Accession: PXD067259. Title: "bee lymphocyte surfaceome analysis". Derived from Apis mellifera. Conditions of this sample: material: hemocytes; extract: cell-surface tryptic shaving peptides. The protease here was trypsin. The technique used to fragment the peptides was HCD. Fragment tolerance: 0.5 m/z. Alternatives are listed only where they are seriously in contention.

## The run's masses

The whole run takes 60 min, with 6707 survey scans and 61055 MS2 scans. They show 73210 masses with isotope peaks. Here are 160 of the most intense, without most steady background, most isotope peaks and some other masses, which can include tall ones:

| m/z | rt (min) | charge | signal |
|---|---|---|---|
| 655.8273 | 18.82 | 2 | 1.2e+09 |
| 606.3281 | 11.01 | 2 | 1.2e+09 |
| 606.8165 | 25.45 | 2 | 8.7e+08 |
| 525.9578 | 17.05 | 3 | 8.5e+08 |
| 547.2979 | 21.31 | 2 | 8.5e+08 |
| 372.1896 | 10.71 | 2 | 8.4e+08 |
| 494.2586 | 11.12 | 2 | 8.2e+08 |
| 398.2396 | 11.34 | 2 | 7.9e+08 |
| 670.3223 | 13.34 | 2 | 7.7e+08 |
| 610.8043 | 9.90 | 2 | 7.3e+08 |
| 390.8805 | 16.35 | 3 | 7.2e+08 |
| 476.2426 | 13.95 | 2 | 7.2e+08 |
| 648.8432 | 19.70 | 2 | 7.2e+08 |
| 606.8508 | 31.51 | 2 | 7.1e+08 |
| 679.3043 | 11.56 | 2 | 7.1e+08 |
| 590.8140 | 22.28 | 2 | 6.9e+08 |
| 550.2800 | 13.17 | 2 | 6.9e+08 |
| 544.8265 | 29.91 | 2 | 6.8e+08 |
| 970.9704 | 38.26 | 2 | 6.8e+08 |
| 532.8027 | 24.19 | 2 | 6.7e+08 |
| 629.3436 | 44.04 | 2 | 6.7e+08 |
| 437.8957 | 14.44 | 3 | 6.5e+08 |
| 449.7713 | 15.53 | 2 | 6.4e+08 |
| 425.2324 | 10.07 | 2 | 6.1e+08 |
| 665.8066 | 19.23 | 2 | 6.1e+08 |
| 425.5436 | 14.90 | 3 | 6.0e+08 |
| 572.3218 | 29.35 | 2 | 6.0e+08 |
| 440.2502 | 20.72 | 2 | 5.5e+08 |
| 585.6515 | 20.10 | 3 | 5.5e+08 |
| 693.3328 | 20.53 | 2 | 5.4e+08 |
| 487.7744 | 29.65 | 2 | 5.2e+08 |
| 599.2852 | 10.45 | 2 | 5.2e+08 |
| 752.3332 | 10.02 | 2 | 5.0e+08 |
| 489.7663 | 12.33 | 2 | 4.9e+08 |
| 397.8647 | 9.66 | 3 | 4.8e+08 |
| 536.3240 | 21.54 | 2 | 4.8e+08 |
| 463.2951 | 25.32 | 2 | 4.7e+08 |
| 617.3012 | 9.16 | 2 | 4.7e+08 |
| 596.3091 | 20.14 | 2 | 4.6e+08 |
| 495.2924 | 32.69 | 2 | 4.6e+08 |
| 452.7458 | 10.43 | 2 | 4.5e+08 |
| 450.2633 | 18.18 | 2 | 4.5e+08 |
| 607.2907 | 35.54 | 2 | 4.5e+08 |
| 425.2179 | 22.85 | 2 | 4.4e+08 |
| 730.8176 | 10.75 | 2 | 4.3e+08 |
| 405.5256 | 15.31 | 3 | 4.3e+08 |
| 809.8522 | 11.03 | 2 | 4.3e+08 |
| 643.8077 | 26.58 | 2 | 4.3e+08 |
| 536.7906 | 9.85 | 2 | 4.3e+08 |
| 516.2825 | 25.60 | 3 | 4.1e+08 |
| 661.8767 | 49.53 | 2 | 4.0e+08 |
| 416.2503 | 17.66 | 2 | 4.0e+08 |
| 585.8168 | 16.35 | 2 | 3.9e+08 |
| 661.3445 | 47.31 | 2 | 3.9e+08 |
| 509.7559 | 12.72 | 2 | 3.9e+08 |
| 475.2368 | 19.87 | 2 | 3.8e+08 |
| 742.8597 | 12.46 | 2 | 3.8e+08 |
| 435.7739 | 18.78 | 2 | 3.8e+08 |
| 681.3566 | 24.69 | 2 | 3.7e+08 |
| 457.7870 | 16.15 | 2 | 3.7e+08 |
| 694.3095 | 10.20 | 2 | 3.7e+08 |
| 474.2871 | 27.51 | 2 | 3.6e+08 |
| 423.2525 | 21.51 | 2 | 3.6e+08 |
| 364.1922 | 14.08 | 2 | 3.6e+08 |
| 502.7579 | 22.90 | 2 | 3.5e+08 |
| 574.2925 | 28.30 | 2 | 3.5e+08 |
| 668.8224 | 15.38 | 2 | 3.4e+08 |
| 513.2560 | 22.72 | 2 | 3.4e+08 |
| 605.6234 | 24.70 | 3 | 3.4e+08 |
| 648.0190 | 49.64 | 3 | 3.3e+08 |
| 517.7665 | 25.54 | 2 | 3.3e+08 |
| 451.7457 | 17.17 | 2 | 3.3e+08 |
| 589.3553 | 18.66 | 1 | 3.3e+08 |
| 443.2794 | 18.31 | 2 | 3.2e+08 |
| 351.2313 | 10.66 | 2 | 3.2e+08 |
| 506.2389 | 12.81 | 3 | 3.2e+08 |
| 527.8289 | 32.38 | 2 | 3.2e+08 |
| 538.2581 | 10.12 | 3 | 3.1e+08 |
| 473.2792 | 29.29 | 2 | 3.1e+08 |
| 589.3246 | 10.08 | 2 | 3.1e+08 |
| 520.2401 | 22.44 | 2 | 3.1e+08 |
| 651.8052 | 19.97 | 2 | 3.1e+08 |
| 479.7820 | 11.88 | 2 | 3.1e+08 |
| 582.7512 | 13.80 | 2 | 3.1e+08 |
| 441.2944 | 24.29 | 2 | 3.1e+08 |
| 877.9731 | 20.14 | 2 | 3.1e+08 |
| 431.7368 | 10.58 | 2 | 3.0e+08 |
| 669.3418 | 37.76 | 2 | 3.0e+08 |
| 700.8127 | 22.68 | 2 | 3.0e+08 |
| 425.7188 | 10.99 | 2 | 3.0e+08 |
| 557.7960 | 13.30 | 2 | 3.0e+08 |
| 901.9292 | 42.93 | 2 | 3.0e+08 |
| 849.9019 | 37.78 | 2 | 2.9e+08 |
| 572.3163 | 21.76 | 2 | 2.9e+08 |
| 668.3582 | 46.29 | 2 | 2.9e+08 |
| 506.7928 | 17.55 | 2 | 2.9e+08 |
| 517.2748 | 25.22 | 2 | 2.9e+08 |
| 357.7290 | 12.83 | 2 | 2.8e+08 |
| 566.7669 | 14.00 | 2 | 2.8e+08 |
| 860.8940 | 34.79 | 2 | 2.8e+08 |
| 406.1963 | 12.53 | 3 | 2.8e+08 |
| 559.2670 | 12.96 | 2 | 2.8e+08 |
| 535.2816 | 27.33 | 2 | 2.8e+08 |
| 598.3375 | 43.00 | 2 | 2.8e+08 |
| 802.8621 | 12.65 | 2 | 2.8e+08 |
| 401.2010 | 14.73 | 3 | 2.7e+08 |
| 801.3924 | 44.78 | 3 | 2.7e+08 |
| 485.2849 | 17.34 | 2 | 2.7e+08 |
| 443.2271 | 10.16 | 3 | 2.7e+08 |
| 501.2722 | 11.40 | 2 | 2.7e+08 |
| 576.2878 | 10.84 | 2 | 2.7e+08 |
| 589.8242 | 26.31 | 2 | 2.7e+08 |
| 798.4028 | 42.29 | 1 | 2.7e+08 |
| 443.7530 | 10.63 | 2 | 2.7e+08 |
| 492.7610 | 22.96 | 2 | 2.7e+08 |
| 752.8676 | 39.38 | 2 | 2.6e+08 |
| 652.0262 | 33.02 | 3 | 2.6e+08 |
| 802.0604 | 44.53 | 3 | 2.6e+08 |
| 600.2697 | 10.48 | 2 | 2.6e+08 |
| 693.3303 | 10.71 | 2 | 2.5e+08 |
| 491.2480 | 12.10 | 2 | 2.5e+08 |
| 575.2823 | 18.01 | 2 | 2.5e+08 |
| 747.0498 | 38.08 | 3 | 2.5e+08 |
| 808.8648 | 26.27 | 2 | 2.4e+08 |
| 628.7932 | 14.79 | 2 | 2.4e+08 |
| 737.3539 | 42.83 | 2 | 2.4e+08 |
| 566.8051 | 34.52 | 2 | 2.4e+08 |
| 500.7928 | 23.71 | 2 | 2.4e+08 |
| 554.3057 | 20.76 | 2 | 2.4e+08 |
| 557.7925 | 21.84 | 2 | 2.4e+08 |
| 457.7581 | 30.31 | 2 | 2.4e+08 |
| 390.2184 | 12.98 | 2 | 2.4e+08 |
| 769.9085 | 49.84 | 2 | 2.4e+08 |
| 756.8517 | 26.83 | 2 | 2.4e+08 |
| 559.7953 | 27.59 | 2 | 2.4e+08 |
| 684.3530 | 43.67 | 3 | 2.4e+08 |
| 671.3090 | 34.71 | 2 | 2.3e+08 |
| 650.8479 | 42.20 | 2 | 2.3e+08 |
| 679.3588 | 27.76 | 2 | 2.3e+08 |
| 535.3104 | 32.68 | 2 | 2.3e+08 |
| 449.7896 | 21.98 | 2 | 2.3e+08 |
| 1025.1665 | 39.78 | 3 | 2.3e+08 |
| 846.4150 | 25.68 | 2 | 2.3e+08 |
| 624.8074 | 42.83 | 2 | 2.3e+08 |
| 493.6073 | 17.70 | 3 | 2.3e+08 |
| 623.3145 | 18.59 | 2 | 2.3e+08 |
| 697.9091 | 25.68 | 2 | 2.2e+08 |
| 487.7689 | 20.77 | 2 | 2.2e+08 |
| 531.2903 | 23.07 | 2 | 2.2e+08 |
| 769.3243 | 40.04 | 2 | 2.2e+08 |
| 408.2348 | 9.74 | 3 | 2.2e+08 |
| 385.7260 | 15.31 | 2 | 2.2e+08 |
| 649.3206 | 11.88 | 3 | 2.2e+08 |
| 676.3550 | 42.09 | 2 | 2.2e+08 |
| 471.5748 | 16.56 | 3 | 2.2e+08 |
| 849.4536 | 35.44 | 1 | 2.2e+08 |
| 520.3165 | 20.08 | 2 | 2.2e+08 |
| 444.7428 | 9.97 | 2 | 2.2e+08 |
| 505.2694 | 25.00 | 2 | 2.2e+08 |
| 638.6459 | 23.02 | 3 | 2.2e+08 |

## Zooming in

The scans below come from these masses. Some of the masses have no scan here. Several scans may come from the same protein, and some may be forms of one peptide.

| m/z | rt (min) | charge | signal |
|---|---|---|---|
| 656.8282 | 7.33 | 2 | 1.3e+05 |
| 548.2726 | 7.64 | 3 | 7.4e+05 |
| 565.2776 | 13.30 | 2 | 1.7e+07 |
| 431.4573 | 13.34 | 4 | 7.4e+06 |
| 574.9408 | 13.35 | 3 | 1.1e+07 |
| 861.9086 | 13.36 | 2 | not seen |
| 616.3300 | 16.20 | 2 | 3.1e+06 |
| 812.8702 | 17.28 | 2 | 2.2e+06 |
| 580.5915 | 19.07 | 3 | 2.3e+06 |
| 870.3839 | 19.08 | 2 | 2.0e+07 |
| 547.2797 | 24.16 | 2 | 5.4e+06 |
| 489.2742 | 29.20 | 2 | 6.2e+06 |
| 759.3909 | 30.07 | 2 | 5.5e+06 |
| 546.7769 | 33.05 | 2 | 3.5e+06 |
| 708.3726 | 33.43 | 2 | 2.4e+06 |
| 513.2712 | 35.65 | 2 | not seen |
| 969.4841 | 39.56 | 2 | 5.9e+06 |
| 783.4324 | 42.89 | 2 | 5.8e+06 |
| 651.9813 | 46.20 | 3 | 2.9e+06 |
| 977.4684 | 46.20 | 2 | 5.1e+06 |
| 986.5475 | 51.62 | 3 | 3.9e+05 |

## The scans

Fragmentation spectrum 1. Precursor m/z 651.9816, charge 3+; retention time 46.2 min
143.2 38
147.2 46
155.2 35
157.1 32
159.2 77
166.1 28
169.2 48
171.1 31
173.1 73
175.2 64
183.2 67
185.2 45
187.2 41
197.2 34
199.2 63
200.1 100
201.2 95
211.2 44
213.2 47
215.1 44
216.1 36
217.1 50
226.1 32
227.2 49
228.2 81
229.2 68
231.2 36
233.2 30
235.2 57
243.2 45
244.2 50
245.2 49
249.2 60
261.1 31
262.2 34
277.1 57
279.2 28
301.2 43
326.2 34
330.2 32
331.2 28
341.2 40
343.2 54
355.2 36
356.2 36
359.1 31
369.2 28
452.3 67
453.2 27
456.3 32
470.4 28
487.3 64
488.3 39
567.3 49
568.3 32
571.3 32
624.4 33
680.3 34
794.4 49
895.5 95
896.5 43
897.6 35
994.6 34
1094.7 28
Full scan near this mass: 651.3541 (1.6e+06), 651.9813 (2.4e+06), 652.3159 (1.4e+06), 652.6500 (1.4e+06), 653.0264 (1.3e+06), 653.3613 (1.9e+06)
Proposed peptide: NLDLFNNEVTNLDNYR, 99%
Peak annotations: 175.2 (y(1)), 452.3 (y(3)), 567.3 (y(4)), 680.3 (y(5)), 794.4 (y(6)), 895.5 (y(7)), 994.6 (y(8)), 228.2 (b(2)), 343.2 (b(3)), 456.3 (b(4)), 157.1 (y(1)-H2O), 200.1 (a(2)), 453.2 (y(3) isotope), 896.5 (y(7) isotope)

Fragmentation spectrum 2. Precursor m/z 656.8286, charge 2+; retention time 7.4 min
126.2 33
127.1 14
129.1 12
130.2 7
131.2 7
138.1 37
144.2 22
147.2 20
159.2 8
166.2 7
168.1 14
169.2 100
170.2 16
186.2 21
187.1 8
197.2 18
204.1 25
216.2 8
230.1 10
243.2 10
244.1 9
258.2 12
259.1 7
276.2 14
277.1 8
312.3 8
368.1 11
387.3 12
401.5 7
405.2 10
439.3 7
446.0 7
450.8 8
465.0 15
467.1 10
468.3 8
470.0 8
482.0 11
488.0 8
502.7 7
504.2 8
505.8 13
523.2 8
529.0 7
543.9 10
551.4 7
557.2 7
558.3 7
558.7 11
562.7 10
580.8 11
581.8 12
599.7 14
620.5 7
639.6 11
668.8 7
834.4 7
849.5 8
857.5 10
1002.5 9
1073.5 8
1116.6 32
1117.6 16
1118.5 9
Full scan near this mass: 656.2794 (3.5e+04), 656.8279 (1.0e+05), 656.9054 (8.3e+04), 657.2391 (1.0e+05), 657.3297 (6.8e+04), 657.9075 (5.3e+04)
Proposed peptide: PVNGAQQNVEEK, 99%
Peak annotations: 147.2 (y(1)), 276.2 (y(2)), 405.2 (y(3)), 504.2 (y(4)), 1002.5 (y(9)), 1116.6 (y(10)), 558.7 (y(10)++), 197.2 (b(2)), 368.1 (b(4)), 439.3 (b(5)), 129.1 (y(1)-H2O), 258.2 (y(2)-H2O), 169.2 (a(2)), 1117.6 (y(10) isotope)

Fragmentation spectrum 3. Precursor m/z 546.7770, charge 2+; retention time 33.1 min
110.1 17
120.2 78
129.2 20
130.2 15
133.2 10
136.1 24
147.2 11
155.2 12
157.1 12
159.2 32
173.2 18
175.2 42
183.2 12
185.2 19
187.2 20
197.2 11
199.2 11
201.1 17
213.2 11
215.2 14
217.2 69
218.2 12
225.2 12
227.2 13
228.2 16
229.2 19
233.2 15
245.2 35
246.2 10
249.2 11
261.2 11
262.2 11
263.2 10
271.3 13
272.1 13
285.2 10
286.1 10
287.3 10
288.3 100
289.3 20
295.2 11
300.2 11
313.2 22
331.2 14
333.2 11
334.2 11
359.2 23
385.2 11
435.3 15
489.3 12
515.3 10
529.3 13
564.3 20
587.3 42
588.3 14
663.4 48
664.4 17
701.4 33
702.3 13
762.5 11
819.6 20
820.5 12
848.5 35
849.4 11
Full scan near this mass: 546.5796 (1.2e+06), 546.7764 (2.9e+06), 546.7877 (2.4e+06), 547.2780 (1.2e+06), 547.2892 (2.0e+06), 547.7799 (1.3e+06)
Proposed peptide: FPFNPSDIR, 85%
Peak annotations: 175.2 (y(1)), 288.3 (y(2)), 587.3 (y(5)), 701.4 (y(6)), 848.5 (y(7)), 245.2 (b(2)), 157.1 (y(1)-H2O), 227.2 (b(2)-H2O), 489.3 (b(4)-NH3), 217.2 (a(2)), 588.3 (y(5) isotope), 702.3 (y(6) isotope), 849.4 (y(7) isotope)

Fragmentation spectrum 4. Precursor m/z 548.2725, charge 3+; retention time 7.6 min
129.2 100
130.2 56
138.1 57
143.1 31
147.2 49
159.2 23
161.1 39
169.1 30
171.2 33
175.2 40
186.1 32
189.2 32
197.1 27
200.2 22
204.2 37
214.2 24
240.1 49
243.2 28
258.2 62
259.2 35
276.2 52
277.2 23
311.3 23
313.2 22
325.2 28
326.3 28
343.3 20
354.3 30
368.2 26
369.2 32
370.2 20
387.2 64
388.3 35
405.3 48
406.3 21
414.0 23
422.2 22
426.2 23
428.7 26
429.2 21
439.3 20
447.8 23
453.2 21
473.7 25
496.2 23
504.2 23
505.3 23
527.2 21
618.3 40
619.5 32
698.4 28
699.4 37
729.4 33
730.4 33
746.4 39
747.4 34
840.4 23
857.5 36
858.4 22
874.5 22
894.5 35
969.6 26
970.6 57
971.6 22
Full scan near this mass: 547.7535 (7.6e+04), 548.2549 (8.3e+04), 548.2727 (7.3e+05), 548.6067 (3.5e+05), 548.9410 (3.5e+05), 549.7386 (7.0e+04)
Relative to scan 2, the neutral mass is about 330.15 Da heavier. The peaks in common include scan 2's y(1), y(2) and y(3). Shifted by that mass: scan 2's b(2) to 527.2 (b(5) here), b(4) to 698.4 (b(7) here).
Proposed peptide: DSKPVNGAQQNVEEK, 99%
Peak annotations: 147.2 (y(1)), 276.2 (y(2)), 405.3 (y(3)), 618.3 (y(5)), 746.4 (y(6)), 874.5 (y(7)), 527.2 (b(5)), 698.4 (b(7)), 313.2 (b(3)-H2O), 175.2 (a(2))

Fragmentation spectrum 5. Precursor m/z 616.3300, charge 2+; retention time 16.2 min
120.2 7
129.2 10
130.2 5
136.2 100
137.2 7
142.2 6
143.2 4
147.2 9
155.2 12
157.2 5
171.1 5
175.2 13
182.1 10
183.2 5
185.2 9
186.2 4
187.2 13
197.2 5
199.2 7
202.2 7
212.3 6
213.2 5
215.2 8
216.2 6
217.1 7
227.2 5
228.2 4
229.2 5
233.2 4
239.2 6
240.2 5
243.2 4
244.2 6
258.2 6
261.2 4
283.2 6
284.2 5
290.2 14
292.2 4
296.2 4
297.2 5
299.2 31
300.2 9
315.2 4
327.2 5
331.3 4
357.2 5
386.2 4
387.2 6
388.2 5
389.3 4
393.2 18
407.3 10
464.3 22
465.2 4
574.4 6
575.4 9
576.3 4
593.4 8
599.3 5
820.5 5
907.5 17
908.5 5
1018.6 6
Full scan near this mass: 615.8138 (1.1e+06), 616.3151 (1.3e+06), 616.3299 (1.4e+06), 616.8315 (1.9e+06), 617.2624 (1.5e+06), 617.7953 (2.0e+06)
Proposed peptide: LTSENLGLQEK, 90%
Peak annotations: 147.2 (y(1)), 574.4 (y(5)), 215.2 (b(2)), 129.2 (y(1)-H2O), 258.2 (y(2)-H2O), 386.2 (y(3)-H2O), 387.2 (y(3)-NH3), 197.2 (b(2)-H2O), 187.2 (a(2))

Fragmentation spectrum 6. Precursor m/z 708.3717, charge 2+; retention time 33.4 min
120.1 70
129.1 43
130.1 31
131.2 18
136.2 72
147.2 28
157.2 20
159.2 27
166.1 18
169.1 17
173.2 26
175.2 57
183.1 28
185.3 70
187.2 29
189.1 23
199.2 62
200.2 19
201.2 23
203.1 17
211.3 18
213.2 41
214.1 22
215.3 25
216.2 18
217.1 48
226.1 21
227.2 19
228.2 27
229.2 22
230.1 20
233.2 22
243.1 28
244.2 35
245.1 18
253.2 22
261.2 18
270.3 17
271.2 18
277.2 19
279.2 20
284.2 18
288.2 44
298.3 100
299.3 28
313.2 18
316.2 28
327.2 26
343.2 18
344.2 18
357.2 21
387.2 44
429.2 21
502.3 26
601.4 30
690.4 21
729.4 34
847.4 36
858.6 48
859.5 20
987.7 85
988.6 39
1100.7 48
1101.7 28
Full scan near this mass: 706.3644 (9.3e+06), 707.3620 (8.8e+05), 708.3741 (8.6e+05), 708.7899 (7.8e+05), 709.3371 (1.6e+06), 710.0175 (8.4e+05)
Proposed peptide: DTVIEEQVDVLR, 99%
Peak annotations: 175.2 (y(1)), 387.2 (y(3)), 502.3 (y(4)), 601.4 (y(5)), 729.4 (y(6)), 858.6 (y(7)), 987.7 (y(8)), 1100.7 (y(9)), 217.1 (b(2)), 316.2 (b(3)), 429.2 (b(4)), 157.2 (y(1)-H2O), 270.3 (y(2)-H2O), 271.2 (y(2)-NH3), 199.2 (b(2)-H2O), 298.3 (b(3)-H2O), 189.1 (a(2)), 288.2 (y(2) or a(3)), 859.5 (y(7) isotope), 988.6 (y(8) isotope), 1101.7 (y(9) isotope)

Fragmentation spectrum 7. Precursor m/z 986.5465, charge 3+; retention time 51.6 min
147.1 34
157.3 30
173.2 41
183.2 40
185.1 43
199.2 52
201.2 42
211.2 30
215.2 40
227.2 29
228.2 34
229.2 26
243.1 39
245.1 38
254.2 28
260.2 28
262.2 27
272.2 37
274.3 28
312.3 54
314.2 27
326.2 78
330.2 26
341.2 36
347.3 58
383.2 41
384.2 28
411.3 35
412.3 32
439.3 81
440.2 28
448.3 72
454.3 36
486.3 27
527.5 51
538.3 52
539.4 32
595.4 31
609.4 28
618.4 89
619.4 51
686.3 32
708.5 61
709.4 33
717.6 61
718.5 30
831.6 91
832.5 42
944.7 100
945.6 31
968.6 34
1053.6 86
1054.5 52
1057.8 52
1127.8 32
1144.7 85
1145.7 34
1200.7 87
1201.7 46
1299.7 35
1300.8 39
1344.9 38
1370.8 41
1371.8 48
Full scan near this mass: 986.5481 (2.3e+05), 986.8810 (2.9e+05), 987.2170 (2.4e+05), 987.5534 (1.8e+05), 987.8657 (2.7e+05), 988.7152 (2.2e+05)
Proposed peptide: STHIVGLTDEFVALESLSLINVGLTSLK selected as M+1, 99%
Peak annotations: 147.1 (y(1)), 260.2 (y(2)), 347.3 (y(3)), 448.3 (y(4)), 618.4 (y(6)), 717.6 (y(7)), 831.6 (y(8)), 944.7 (y(9)), 1057.8 (y(10)), 1144.7 (y(11)), 1344.9 (y(13)), 326.2 (b(3)), 439.3 (b(4)), 538.3 (b(5)), 595.4 (b(6)), 708.5 (b(7)), 1053.6 (b(10)), 527.5 (b(10)++), 1200.7 (b(11)), 1299.7 (b(12)), 1370.8 (b(13)), 330.2 (y(3)-NH3), 440.2 (b(4) isotope), 709.4 (b(7) isotope), 718.5 (y(7) isotope), 832.5 (y(8) isotope), 945.6 (y(9) isotope), 1054.5 (b(10) isotope), 1145.7 (y(11) isotope), 1201.7 (b(11) isotope)

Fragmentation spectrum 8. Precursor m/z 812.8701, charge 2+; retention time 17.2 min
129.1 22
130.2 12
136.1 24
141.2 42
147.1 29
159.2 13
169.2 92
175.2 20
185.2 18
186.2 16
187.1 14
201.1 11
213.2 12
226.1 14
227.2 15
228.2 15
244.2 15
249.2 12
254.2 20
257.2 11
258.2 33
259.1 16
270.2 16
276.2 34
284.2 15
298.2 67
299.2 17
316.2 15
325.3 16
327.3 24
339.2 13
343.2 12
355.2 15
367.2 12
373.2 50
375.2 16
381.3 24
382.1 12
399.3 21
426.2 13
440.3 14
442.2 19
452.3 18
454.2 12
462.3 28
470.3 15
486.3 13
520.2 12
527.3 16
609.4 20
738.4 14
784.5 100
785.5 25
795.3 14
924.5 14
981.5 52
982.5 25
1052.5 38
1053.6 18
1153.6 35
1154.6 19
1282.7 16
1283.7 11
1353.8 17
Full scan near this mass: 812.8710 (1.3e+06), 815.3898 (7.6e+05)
Proposed peptide: SSPAETAGGEEFSVEK, 99%
Peak annotations: 276.2 (y(2)), 375.2 (y(3)), 462.3 (y(4)), 609.4 (y(5)), 738.4 (y(6)), 924.5 (y(8)), 981.5 (y(9)), 1052.5 (y(10)), 1153.6 (y(11)), 1282.7 (y(12)), 1353.8 (y(13)), 175.2 (b(2)), 343.2 (b(4)), 129.1 (y(1)-H2O), 258.2 (y(2)-H2O), 254.2 (b(3)-H2O), 325.3 (b(4)-H2O), 454.2 (b(5)-H2O), 244.2 (a(3)), 147.1 (y(1) or a(2)), 982.5 (y(9) isotope), 1053.6 (y(10) isotope), 1154.6 (y(11) isotope), 1283.7 (y(12) isotope)

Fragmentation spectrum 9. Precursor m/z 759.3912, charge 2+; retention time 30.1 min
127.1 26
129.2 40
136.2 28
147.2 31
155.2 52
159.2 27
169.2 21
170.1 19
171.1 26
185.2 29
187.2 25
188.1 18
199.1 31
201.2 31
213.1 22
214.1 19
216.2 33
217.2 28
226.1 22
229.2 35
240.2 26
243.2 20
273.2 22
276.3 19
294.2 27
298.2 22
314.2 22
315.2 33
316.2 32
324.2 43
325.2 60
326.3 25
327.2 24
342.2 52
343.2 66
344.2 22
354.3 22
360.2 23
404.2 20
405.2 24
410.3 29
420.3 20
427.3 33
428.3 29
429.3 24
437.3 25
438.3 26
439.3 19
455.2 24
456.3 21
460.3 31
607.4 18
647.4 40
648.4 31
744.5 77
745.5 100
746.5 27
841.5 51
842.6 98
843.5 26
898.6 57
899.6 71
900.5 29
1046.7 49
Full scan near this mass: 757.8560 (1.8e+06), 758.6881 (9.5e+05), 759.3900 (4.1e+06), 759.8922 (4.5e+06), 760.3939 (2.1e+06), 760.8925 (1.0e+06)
Proposed peptide: QSGSIFGPPPQQFK, 99%
Peak annotations: 147.2 (y(1)), 294.2 (y(2)), 647.4 (y(5)), 744.5 (y(6)), 841.5 (y(7)), 898.6 (y(8)), 216.2 (b(2)), 273.2 (b(3)), 360.2 (b(4)), 129.2 (y(1)-H2O), 276.3 (y(2)-H2O), 404.2 (y(3)-H2O), 405.2 (y(3)-NH3), 199.1 (b(2)-NH3), 342.2 (b(4)-H2O), 343.2 (b(4)-NH3), 455.2 (b(5)-H2O)

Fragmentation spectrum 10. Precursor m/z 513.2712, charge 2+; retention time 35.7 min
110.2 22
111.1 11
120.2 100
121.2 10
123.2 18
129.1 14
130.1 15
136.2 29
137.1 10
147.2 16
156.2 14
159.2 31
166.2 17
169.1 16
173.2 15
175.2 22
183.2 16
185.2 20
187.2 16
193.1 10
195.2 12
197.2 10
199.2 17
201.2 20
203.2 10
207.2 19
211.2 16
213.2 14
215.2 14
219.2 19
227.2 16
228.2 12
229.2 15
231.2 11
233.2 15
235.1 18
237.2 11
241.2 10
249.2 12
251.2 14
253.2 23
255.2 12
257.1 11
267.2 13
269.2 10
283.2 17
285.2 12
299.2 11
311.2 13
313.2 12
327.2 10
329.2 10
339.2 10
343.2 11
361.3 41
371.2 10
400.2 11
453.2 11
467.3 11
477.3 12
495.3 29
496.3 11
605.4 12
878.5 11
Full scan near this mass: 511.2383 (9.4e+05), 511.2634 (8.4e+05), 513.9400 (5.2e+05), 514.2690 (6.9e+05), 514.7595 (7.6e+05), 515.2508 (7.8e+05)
Proposed peptide: unassigned

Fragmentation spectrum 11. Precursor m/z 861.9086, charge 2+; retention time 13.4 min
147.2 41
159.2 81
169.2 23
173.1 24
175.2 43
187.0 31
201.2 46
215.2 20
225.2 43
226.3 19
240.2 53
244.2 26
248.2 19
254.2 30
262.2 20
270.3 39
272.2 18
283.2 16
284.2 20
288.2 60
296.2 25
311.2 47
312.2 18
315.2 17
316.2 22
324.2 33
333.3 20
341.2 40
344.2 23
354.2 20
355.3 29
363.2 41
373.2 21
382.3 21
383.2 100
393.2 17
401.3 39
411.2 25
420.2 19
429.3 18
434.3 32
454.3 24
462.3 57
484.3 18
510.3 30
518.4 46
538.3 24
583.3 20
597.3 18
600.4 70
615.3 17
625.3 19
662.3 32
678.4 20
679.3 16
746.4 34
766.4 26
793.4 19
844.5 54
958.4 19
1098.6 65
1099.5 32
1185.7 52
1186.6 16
Proposed peptide: LTWHSPAHDEESSVK, 99%
Peak annotations: 147.2 (y(1)), 333.3 (y(3)), 420.2 (y(4)), 678.4 (y(6)), 1098.6 (y(10)), 1185.7 (y(11)), 215.2 (b(2)), 401.3 (b(3)), 538.3 (b(4)), 625.3 (b(5)), 315.2 (y(3)-H2O), 316.2 (y(3)-NH3), 383.2 (b(3)-H2O), 187.0 (a(2)), 373.2 (a(3)), 510.3 (a(4)), 597.3 (a(5)), 793.4 (y(7) or b(7)), 159.2 (immonium W), 1099.5 (y(10) isotope), 1186.6 (y(11) isotope)

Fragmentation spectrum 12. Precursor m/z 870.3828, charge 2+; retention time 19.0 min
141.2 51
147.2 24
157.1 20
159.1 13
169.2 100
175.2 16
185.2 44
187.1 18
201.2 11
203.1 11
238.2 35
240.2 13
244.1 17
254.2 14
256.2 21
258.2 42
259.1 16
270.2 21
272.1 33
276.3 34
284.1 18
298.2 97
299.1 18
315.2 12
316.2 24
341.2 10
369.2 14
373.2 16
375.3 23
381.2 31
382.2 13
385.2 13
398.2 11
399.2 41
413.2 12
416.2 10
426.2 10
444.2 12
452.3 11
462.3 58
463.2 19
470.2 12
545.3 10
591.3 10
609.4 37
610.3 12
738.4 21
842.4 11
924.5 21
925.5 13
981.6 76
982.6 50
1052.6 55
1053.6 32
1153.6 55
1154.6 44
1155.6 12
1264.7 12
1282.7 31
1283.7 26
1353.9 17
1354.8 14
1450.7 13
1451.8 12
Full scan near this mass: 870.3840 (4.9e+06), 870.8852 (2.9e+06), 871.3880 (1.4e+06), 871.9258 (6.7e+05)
Against scan 8, the neutral mass is about 115.03 Da heavier. Recurring here: scan 8's y(5), y(6), y(8), y(9), y(10), y(11), y(12) and y(13).
Proposed peptide: DSSPAETAGGEEFSVEK, 99%
Peak annotations: 147.2 (y(1)), 276.3 (y(2)), 375.3 (y(3)), 462.3 (y(4)), 609.4 (y(5)), 738.4 (y(6)), 924.5 (y(8)), 981.6 (y(9)), 1052.6 (y(10)), 1153.6 (y(11)), 1282.7 (y(12)), 1353.9 (y(13)), 1450.7 (y(14)), 203.1 (b(2)), 258.2 (y(2)-H2O), 1264.7 (y(12)-H2O), 185.2 (b(2)-H2O), 272.1 (b(3)-H2O), 369.2 (b(4)-H2O), 175.2 (a(2)), 463.2 (y(4) isotope), 610.3 (y(5) isotope), 925.5 (y(8) isotope), 982.6 (y(9) isotope), 1053.6 (y(10) isotope), 1154.6 (y(11) isotope), 1283.7 (y(12) isotope), 1354.8 (y(13) isotope), 1451.8 (y(14) isotope)

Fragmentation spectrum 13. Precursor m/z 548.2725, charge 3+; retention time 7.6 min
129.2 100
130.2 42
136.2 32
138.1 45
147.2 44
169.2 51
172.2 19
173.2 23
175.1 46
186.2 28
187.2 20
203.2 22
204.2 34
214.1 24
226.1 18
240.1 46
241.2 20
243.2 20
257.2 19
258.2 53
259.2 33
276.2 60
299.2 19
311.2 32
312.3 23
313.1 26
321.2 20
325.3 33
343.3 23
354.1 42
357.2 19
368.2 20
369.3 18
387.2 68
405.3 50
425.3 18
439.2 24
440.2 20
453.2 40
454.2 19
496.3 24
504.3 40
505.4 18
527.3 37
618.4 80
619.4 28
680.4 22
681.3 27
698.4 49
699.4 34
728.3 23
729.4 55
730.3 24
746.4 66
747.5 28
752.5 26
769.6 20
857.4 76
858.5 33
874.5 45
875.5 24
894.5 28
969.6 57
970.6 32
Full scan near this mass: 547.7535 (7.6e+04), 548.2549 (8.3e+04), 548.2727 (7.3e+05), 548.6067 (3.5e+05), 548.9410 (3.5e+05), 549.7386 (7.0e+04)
Same precursor as scan 4 and at about the same time. Shared peaks include that scan's b(5), b(7), y(1), y(2), y(3), y(5), y(6) and y(7).
Proposed peptide: DSKPVNGAQQNVEEK, 99%
Peak annotations: 147.2 (y(1)), 276.2 (y(2)), 405.3 (y(3)), 504.3 (y(4)), 618.4 (y(5)), 746.4 (y(6)), 874.5 (y(7)), 203.2 (b(2)), 527.3 (b(5)), 321.2 (b(6)++), 698.4 (b(7)), 313.1 (b(3)-H2O), 680.4 (b(7)-H2O), 681.3 (b(7)-NH3), 175.1 (a(2)), 505.4 (y(4) isotope), 619.4 (y(5) isotope), 747.5 (y(6) isotope), 875.5 (y(7) isotope)

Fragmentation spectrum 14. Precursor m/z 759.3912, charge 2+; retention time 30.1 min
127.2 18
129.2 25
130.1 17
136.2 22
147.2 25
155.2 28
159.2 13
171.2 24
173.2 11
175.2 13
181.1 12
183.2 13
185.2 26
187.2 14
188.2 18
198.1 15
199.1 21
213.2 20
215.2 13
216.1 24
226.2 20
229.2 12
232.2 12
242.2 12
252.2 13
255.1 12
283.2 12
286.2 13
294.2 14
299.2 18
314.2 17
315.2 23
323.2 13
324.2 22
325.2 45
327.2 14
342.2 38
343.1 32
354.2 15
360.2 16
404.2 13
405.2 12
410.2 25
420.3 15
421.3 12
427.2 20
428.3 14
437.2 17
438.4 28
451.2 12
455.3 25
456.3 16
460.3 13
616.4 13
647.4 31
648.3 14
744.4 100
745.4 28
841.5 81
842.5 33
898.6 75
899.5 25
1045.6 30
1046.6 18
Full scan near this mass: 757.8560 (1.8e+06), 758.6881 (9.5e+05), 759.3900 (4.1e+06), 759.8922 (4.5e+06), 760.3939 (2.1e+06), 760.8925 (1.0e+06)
The same precursor as scan 9 and at about the same time. Shared peaks include that scan's b(2), b(4), y(1), y(2), y(5), y(6), y(7) and y(8).
Proposed peptide: QSGSIFGPPPQQFK, 99%
Peak annotations: 147.2 (y(1)), 294.2 (y(2)), 647.4 (y(5)), 744.4 (y(6)), 841.5 (y(7)), 898.6 (y(8)), 1045.6 (y(9)), 216.1 (b(2)), 360.2 (b(4)), 129.2 (y(1)-H2O), 198.1 (b(2)-H2O), 199.1 (b(2)-NH3), 255.1 (b(3)-H2O), 342.2 (b(4)-H2O), 455.3 (b(5)-H2O), 188.2 (a(2)), 648.3 (y(5) isotope), 745.4 (y(6) isotope), 842.5 (y(7) isotope), 899.5 (y(8) isotope), 1046.6 (y(9) isotope)

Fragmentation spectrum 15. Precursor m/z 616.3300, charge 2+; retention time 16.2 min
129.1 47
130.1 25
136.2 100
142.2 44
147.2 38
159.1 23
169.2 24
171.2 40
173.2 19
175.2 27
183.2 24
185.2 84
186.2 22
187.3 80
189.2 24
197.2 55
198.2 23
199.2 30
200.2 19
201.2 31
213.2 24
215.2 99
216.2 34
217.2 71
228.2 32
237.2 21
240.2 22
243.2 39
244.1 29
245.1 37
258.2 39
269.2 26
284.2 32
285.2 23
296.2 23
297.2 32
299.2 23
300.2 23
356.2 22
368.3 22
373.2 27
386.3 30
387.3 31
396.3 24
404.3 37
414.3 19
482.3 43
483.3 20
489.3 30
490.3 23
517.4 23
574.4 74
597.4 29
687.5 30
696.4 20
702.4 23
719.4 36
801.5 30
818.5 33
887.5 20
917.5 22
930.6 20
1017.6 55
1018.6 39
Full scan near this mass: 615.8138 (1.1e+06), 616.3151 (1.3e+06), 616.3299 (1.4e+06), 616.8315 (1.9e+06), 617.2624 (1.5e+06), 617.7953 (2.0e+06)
The same precursor as scan 5 and at about the same time. Shared peaks include scan 5's b(2), y(1) and y(5).
Proposed peptide: LTSENLGLQEK, 99%
Peak annotations: 147.2 (y(1)), 404.3 (y(3)), 517.4 (y(4)), 574.4 (y(5)), 687.5 (y(6)), 801.5 (y(7)), 930.6 (y(8)), 1017.6 (y(9)), 215.2 (b(2)), 129.1 (y(1)-H2O), 386.3 (y(3)-H2O), 197.2 (b(2)-H2O), 284.2 (b(3)-H2O), 187.3 (a(2)), 1018.6 (y(9) isotope)

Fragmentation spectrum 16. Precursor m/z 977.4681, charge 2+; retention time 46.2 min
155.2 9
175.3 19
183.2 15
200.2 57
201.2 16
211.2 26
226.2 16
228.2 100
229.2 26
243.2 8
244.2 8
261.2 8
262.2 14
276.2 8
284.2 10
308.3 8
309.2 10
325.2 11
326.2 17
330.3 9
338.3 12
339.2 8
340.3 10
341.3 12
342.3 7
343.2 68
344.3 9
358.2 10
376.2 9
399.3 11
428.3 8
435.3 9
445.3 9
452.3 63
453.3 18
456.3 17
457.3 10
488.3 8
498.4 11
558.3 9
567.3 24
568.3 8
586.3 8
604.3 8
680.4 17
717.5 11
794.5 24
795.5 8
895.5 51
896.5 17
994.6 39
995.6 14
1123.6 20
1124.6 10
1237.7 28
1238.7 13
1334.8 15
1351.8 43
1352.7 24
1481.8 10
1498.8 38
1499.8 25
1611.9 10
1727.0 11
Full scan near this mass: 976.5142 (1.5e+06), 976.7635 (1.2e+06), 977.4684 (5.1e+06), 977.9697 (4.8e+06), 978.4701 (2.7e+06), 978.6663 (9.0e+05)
The same neutral mass as scan 1, in a different charge state and at about the same time. Shared peaks include that scan's b(4), y(1), y(3), y(4), y(5), y(6), y(7) and y(8).
Proposed peptide: NLDLFNNEVTNLDNYR, 99%
Peak annotations: 175.3 (y(1)), 338.3 (y(2)), 452.3 (y(3)), 567.3 (y(4)), 680.4 (y(5)), 794.5 (y(6)), 895.5 (y(7)), 994.6 (y(8)), 1123.6 (y(9)), 1237.7 (y(10)), 1351.8 (y(11)), 1498.8 (y(12)), 1611.9 (y(13)), 1727.0 (y(14)), 228.2 (b(2)), 343.2 (b(3)), 456.3 (b(4)), 717.5 (b(6)), 435.3 (y(3)-NH3), 1334.8 (y(11)-NH3), 1481.8 (y(12)-NH3), 211.2 (b(2)-NH3), 325.2 (b(3)-H2O), 326.2 (b(3)-NH3), 586.3 (b(5)-NH3), 200.2 (a(2)), 428.3 (a(4)), 453.3 (y(3) isotope), 568.3 (y(4) isotope), 795.5 (y(6) isotope), 896.5 (y(7) isotope), 995.6 (y(8) isotope), 1124.6 (y(9) isotope), 1238.7 (y(10) isotope), 1352.7 (y(11) isotope), 1499.8 (y(12) isotope)

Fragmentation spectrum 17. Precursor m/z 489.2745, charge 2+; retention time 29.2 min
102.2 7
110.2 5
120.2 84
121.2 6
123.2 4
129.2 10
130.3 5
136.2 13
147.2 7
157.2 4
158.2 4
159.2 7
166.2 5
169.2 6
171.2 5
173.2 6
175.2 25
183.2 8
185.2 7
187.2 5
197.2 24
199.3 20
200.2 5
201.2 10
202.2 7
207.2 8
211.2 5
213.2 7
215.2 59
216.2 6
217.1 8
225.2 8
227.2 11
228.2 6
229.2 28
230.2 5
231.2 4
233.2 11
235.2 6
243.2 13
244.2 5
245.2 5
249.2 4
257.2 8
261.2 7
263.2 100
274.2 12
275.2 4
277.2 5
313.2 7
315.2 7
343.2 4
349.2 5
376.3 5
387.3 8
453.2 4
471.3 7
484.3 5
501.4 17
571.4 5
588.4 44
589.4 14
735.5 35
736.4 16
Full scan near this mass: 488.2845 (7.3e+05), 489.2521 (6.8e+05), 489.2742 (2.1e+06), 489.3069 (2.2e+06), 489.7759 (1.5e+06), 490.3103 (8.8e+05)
Proposed peptide: ELFSNIVR, 99%
Peak annotations: 175.2 (y(1)), 274.2 (y(2)), 387.3 (y(3)), 501.4 (y(4)), 588.4 (y(5)), 735.5 (y(6)), 243.2 (b(2)), 157.2 (y(1)-H2O), 158.2 (y(1)-NH3), 257.2 (y(2)-NH3), 484.3 (y(4)-NH3), 571.4 (y(5)-NH3), 225.2 (b(2)-H2O), 102.2 (a(1)), 215.2 (a(2)), 120.2 (immonium F), 589.4 (y(5) isotope), 736.4 (y(6) isotope)

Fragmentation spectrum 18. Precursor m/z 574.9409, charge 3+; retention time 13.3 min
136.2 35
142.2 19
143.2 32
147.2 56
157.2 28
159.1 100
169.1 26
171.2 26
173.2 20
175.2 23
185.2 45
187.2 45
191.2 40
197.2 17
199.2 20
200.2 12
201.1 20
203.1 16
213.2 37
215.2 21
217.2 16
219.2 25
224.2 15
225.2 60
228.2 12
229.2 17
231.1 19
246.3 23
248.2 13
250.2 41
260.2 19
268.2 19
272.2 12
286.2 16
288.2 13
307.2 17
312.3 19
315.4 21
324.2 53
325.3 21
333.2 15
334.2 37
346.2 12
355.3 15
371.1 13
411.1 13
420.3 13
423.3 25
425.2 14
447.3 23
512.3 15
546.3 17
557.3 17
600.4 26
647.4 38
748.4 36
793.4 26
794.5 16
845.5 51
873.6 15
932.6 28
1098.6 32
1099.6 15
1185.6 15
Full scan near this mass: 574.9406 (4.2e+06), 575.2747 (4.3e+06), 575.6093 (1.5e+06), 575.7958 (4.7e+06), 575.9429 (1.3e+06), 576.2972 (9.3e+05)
Same neutral mass as scan 11, at another charge and at about the same time. Shared peaks include that scan's b(2), y(1), y(3), y(4), y(10) and y(11).
Proposed peptide: LTWHSPAHDEESSVK, 99%
Peak annotations: 147.2 (y(1)), 246.3 (y(2)), 333.2 (y(3)), 420.3 (y(4)), 1098.6 (y(10)), 1185.6 (y(11)), 215.2 (b(2)), 228.2 (y(2)-H2O), 197.2 (b(2)-H2O), 187.2 (a(2)), 793.4 (y(7) or b(7)), 159.1 (immonium W), 1099.6 (y(10) isotope)

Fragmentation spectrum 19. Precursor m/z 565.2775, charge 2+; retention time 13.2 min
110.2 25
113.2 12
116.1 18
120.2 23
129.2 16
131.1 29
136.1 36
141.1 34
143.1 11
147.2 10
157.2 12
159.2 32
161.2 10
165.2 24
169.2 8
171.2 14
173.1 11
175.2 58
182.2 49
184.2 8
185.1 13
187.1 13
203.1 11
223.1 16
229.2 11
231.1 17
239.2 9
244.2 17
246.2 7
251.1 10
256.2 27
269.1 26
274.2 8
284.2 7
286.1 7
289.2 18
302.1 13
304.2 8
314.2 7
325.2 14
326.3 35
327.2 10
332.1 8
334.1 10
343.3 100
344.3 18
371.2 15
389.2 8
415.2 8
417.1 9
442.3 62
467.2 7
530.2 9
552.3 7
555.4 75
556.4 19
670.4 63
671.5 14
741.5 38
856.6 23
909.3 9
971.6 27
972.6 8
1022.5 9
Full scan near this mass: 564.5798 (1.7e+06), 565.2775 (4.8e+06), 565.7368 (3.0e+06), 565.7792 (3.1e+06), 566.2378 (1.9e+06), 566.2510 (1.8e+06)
Proposed peptide: GTDDADLVPAR, 99%
Peak annotations: 175.2 (y(1)), 343.3 (y(3)), 442.3 (y(4)), 555.4 (y(5)), 670.4 (y(6)), 741.5 (y(7)), 856.6 (y(8)), 971.6 (y(9)), 159.2 (b(2)), 274.2 (b(3)), 389.2 (b(4)), 157.2 (y(1)-H2O), 229.2 (y(2)-NH3), 325.2 (y(3)-H2O), 326.3 (y(3)-NH3), 141.1 (b(2)-H2O), 256.2 (b(3)-H2O), 371.2 (b(4)-H2O), 131.1 (a(2)), 671.5 (y(6) isotope), 972.6 (y(9) isotope)

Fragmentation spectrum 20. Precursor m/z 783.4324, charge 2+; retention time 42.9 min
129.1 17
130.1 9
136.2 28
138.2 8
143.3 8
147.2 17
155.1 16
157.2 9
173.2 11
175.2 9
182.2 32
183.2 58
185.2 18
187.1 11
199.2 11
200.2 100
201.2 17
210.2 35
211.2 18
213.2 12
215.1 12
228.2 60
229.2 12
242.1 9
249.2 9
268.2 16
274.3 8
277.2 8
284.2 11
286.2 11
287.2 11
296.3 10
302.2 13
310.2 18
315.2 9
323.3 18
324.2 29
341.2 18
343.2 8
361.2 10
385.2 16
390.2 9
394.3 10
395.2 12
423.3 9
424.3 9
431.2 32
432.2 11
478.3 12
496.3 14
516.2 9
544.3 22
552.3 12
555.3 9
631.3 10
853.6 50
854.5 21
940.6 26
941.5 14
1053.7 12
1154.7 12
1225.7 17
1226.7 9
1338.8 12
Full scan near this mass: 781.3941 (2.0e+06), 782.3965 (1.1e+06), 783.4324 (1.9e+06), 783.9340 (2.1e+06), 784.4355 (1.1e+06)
Proposed peptide: QVIATLSPGFELYK, 99%
Peak annotations: 147.2 (y(1)), 310.2 (y(2)), 423.3 (y(3)), 552.3 (y(4)), 853.6 (y(7)), 940.6 (y(8)), 1053.7 (y(9)), 1154.7 (y(10)), 1225.7 (y(11)), 1338.8 (y(12)), 228.2 (b(2)), 341.2 (b(3)), 129.1 (y(1)-H2O), 210.2 (b(2)-H2O), 323.3 (b(3)-H2O), 324.2 (b(3)-NH3), 394.3 (b(4)-H2O), 395.2 (b(4)-NH3), 496.3 (b(5)-NH3), 200.2 (a(2)), 136.2 (immonium Y), 854.5 (y(7) isotope), 941.5 (y(8) isotope), 1226.7 (y(11) isotope)

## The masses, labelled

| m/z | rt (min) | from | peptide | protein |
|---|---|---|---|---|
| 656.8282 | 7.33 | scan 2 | PVNGAQQNVEEK | Vacuole membrane protein 1 isoform X1 (A0A7M7IRL1) |
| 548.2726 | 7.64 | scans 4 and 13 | DSKPVNGAQQNVEEK | Vacuole membrane protein 1 isoform X1 (A0A7M7IRL1) |
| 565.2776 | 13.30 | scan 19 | GTDDADLVPAR | Heterochromatin protein 1 (A0A7M7R4G9) |
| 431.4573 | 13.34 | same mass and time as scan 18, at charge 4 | LTWHSPAHDEESSVK | Heterochromatin protein 1 (A0A7M7R4G9) |
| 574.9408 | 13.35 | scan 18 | LTWHSPAHDEESSVK | Heterochromatin protein 1 (A0A7M7R4G9) |
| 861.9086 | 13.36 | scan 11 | LTWHSPAHDEESSVK | Heterochromatin protein 1 (A0A7M7R4G9) |
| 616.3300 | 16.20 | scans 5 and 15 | LTSENLGLQEK | Unconventional myosin-Va isoform X1 (A0A7M7MT05) |
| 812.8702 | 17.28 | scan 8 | SSPAETAGGEEFSVEK | Heterochromatin protein 1 (A0A7M7R4G9) |
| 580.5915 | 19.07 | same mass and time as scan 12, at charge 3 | DSSPAETAGGEEFSVEK | Heterochromatin protein 1 (A0A7M7R4G9) |
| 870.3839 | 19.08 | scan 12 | DSSPAETAGGEEFSVEK | Heterochromatin protein 1 (A0A7M7R4G9) |
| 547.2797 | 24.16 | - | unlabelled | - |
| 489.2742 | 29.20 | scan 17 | ELFSNIVR | Vacuole membrane protein 1 isoform X1 (A0A7M7IRL1) |
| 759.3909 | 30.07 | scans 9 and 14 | QSGSIFGPPPQQFK | Calcium load-activated calcium channel (A0A7M7R8U6) |
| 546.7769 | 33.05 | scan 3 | FPFNPSDIR | Unconventional myosin-Va isoform X1 (A0A7M7MT05) |
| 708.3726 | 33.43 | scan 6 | DTVIEEQVDVLR | Unconventional myosin-Va isoform X1 (A0A7M7MT05) |
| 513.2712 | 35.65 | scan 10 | unlabelled | - |
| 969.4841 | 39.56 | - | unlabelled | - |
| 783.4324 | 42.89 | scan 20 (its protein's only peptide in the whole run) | QVIATLSPGFELYK | Peptidoglycan-recognition protein (A0A7M6UVZ7) (rests on one peptide) |
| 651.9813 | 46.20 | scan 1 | NLDLFNNEVTNLDNYR | Acidic leucine-rich nuclear phosphoprotein 32 family member A isoform X1 (A0A7M7IGS2) |
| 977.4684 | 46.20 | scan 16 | NLDLFNNEVTNLDNYR | Acidic leucine-rich nuclear phosphoprotein 32 family member A isoform X1 (A0A7M7IGS2) |
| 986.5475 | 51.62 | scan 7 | STHIVGLTDEFVALESLSLINVGLTSLK selected as M+1 | Acidic leucine-rich nuclear phosphoprotein 32 family member A isoform X1 (A0A7M7IGS2) |

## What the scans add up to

- Scans 1, 7 and 16: 2 peptides of Acidic leucine-rich nuclear phosphoprotein 32 family member A isoform X1 (413280, A0A7M7IGS2). These scans cover residues 37-64 and 122-137 of its 263 residues.
- Scans 2, 4, 13 and 17: 3 peptides of Vacuole membrane protein 1 isoform X1 (551036, A0A7M7IRL1). These scans cover residues 13-27 and 66-73 of its 410 residues.
- Scans 3, 5, 6 and 15: 3 peptides of Unconventional myosin-Va isoform X1 (LOC726456, A0A7M7MT05). These scans cover residues 575-586, 1389-1399 and 1834-1842 of its 1860 residues.
- Scans 8, 11, 12, 18 and 19: 4 peptides of Heterochromatin protein 1 (410395, A0A7M7R4G9). These scans cover residues 6-22, 139-149 and 167-181 of its 185 residues.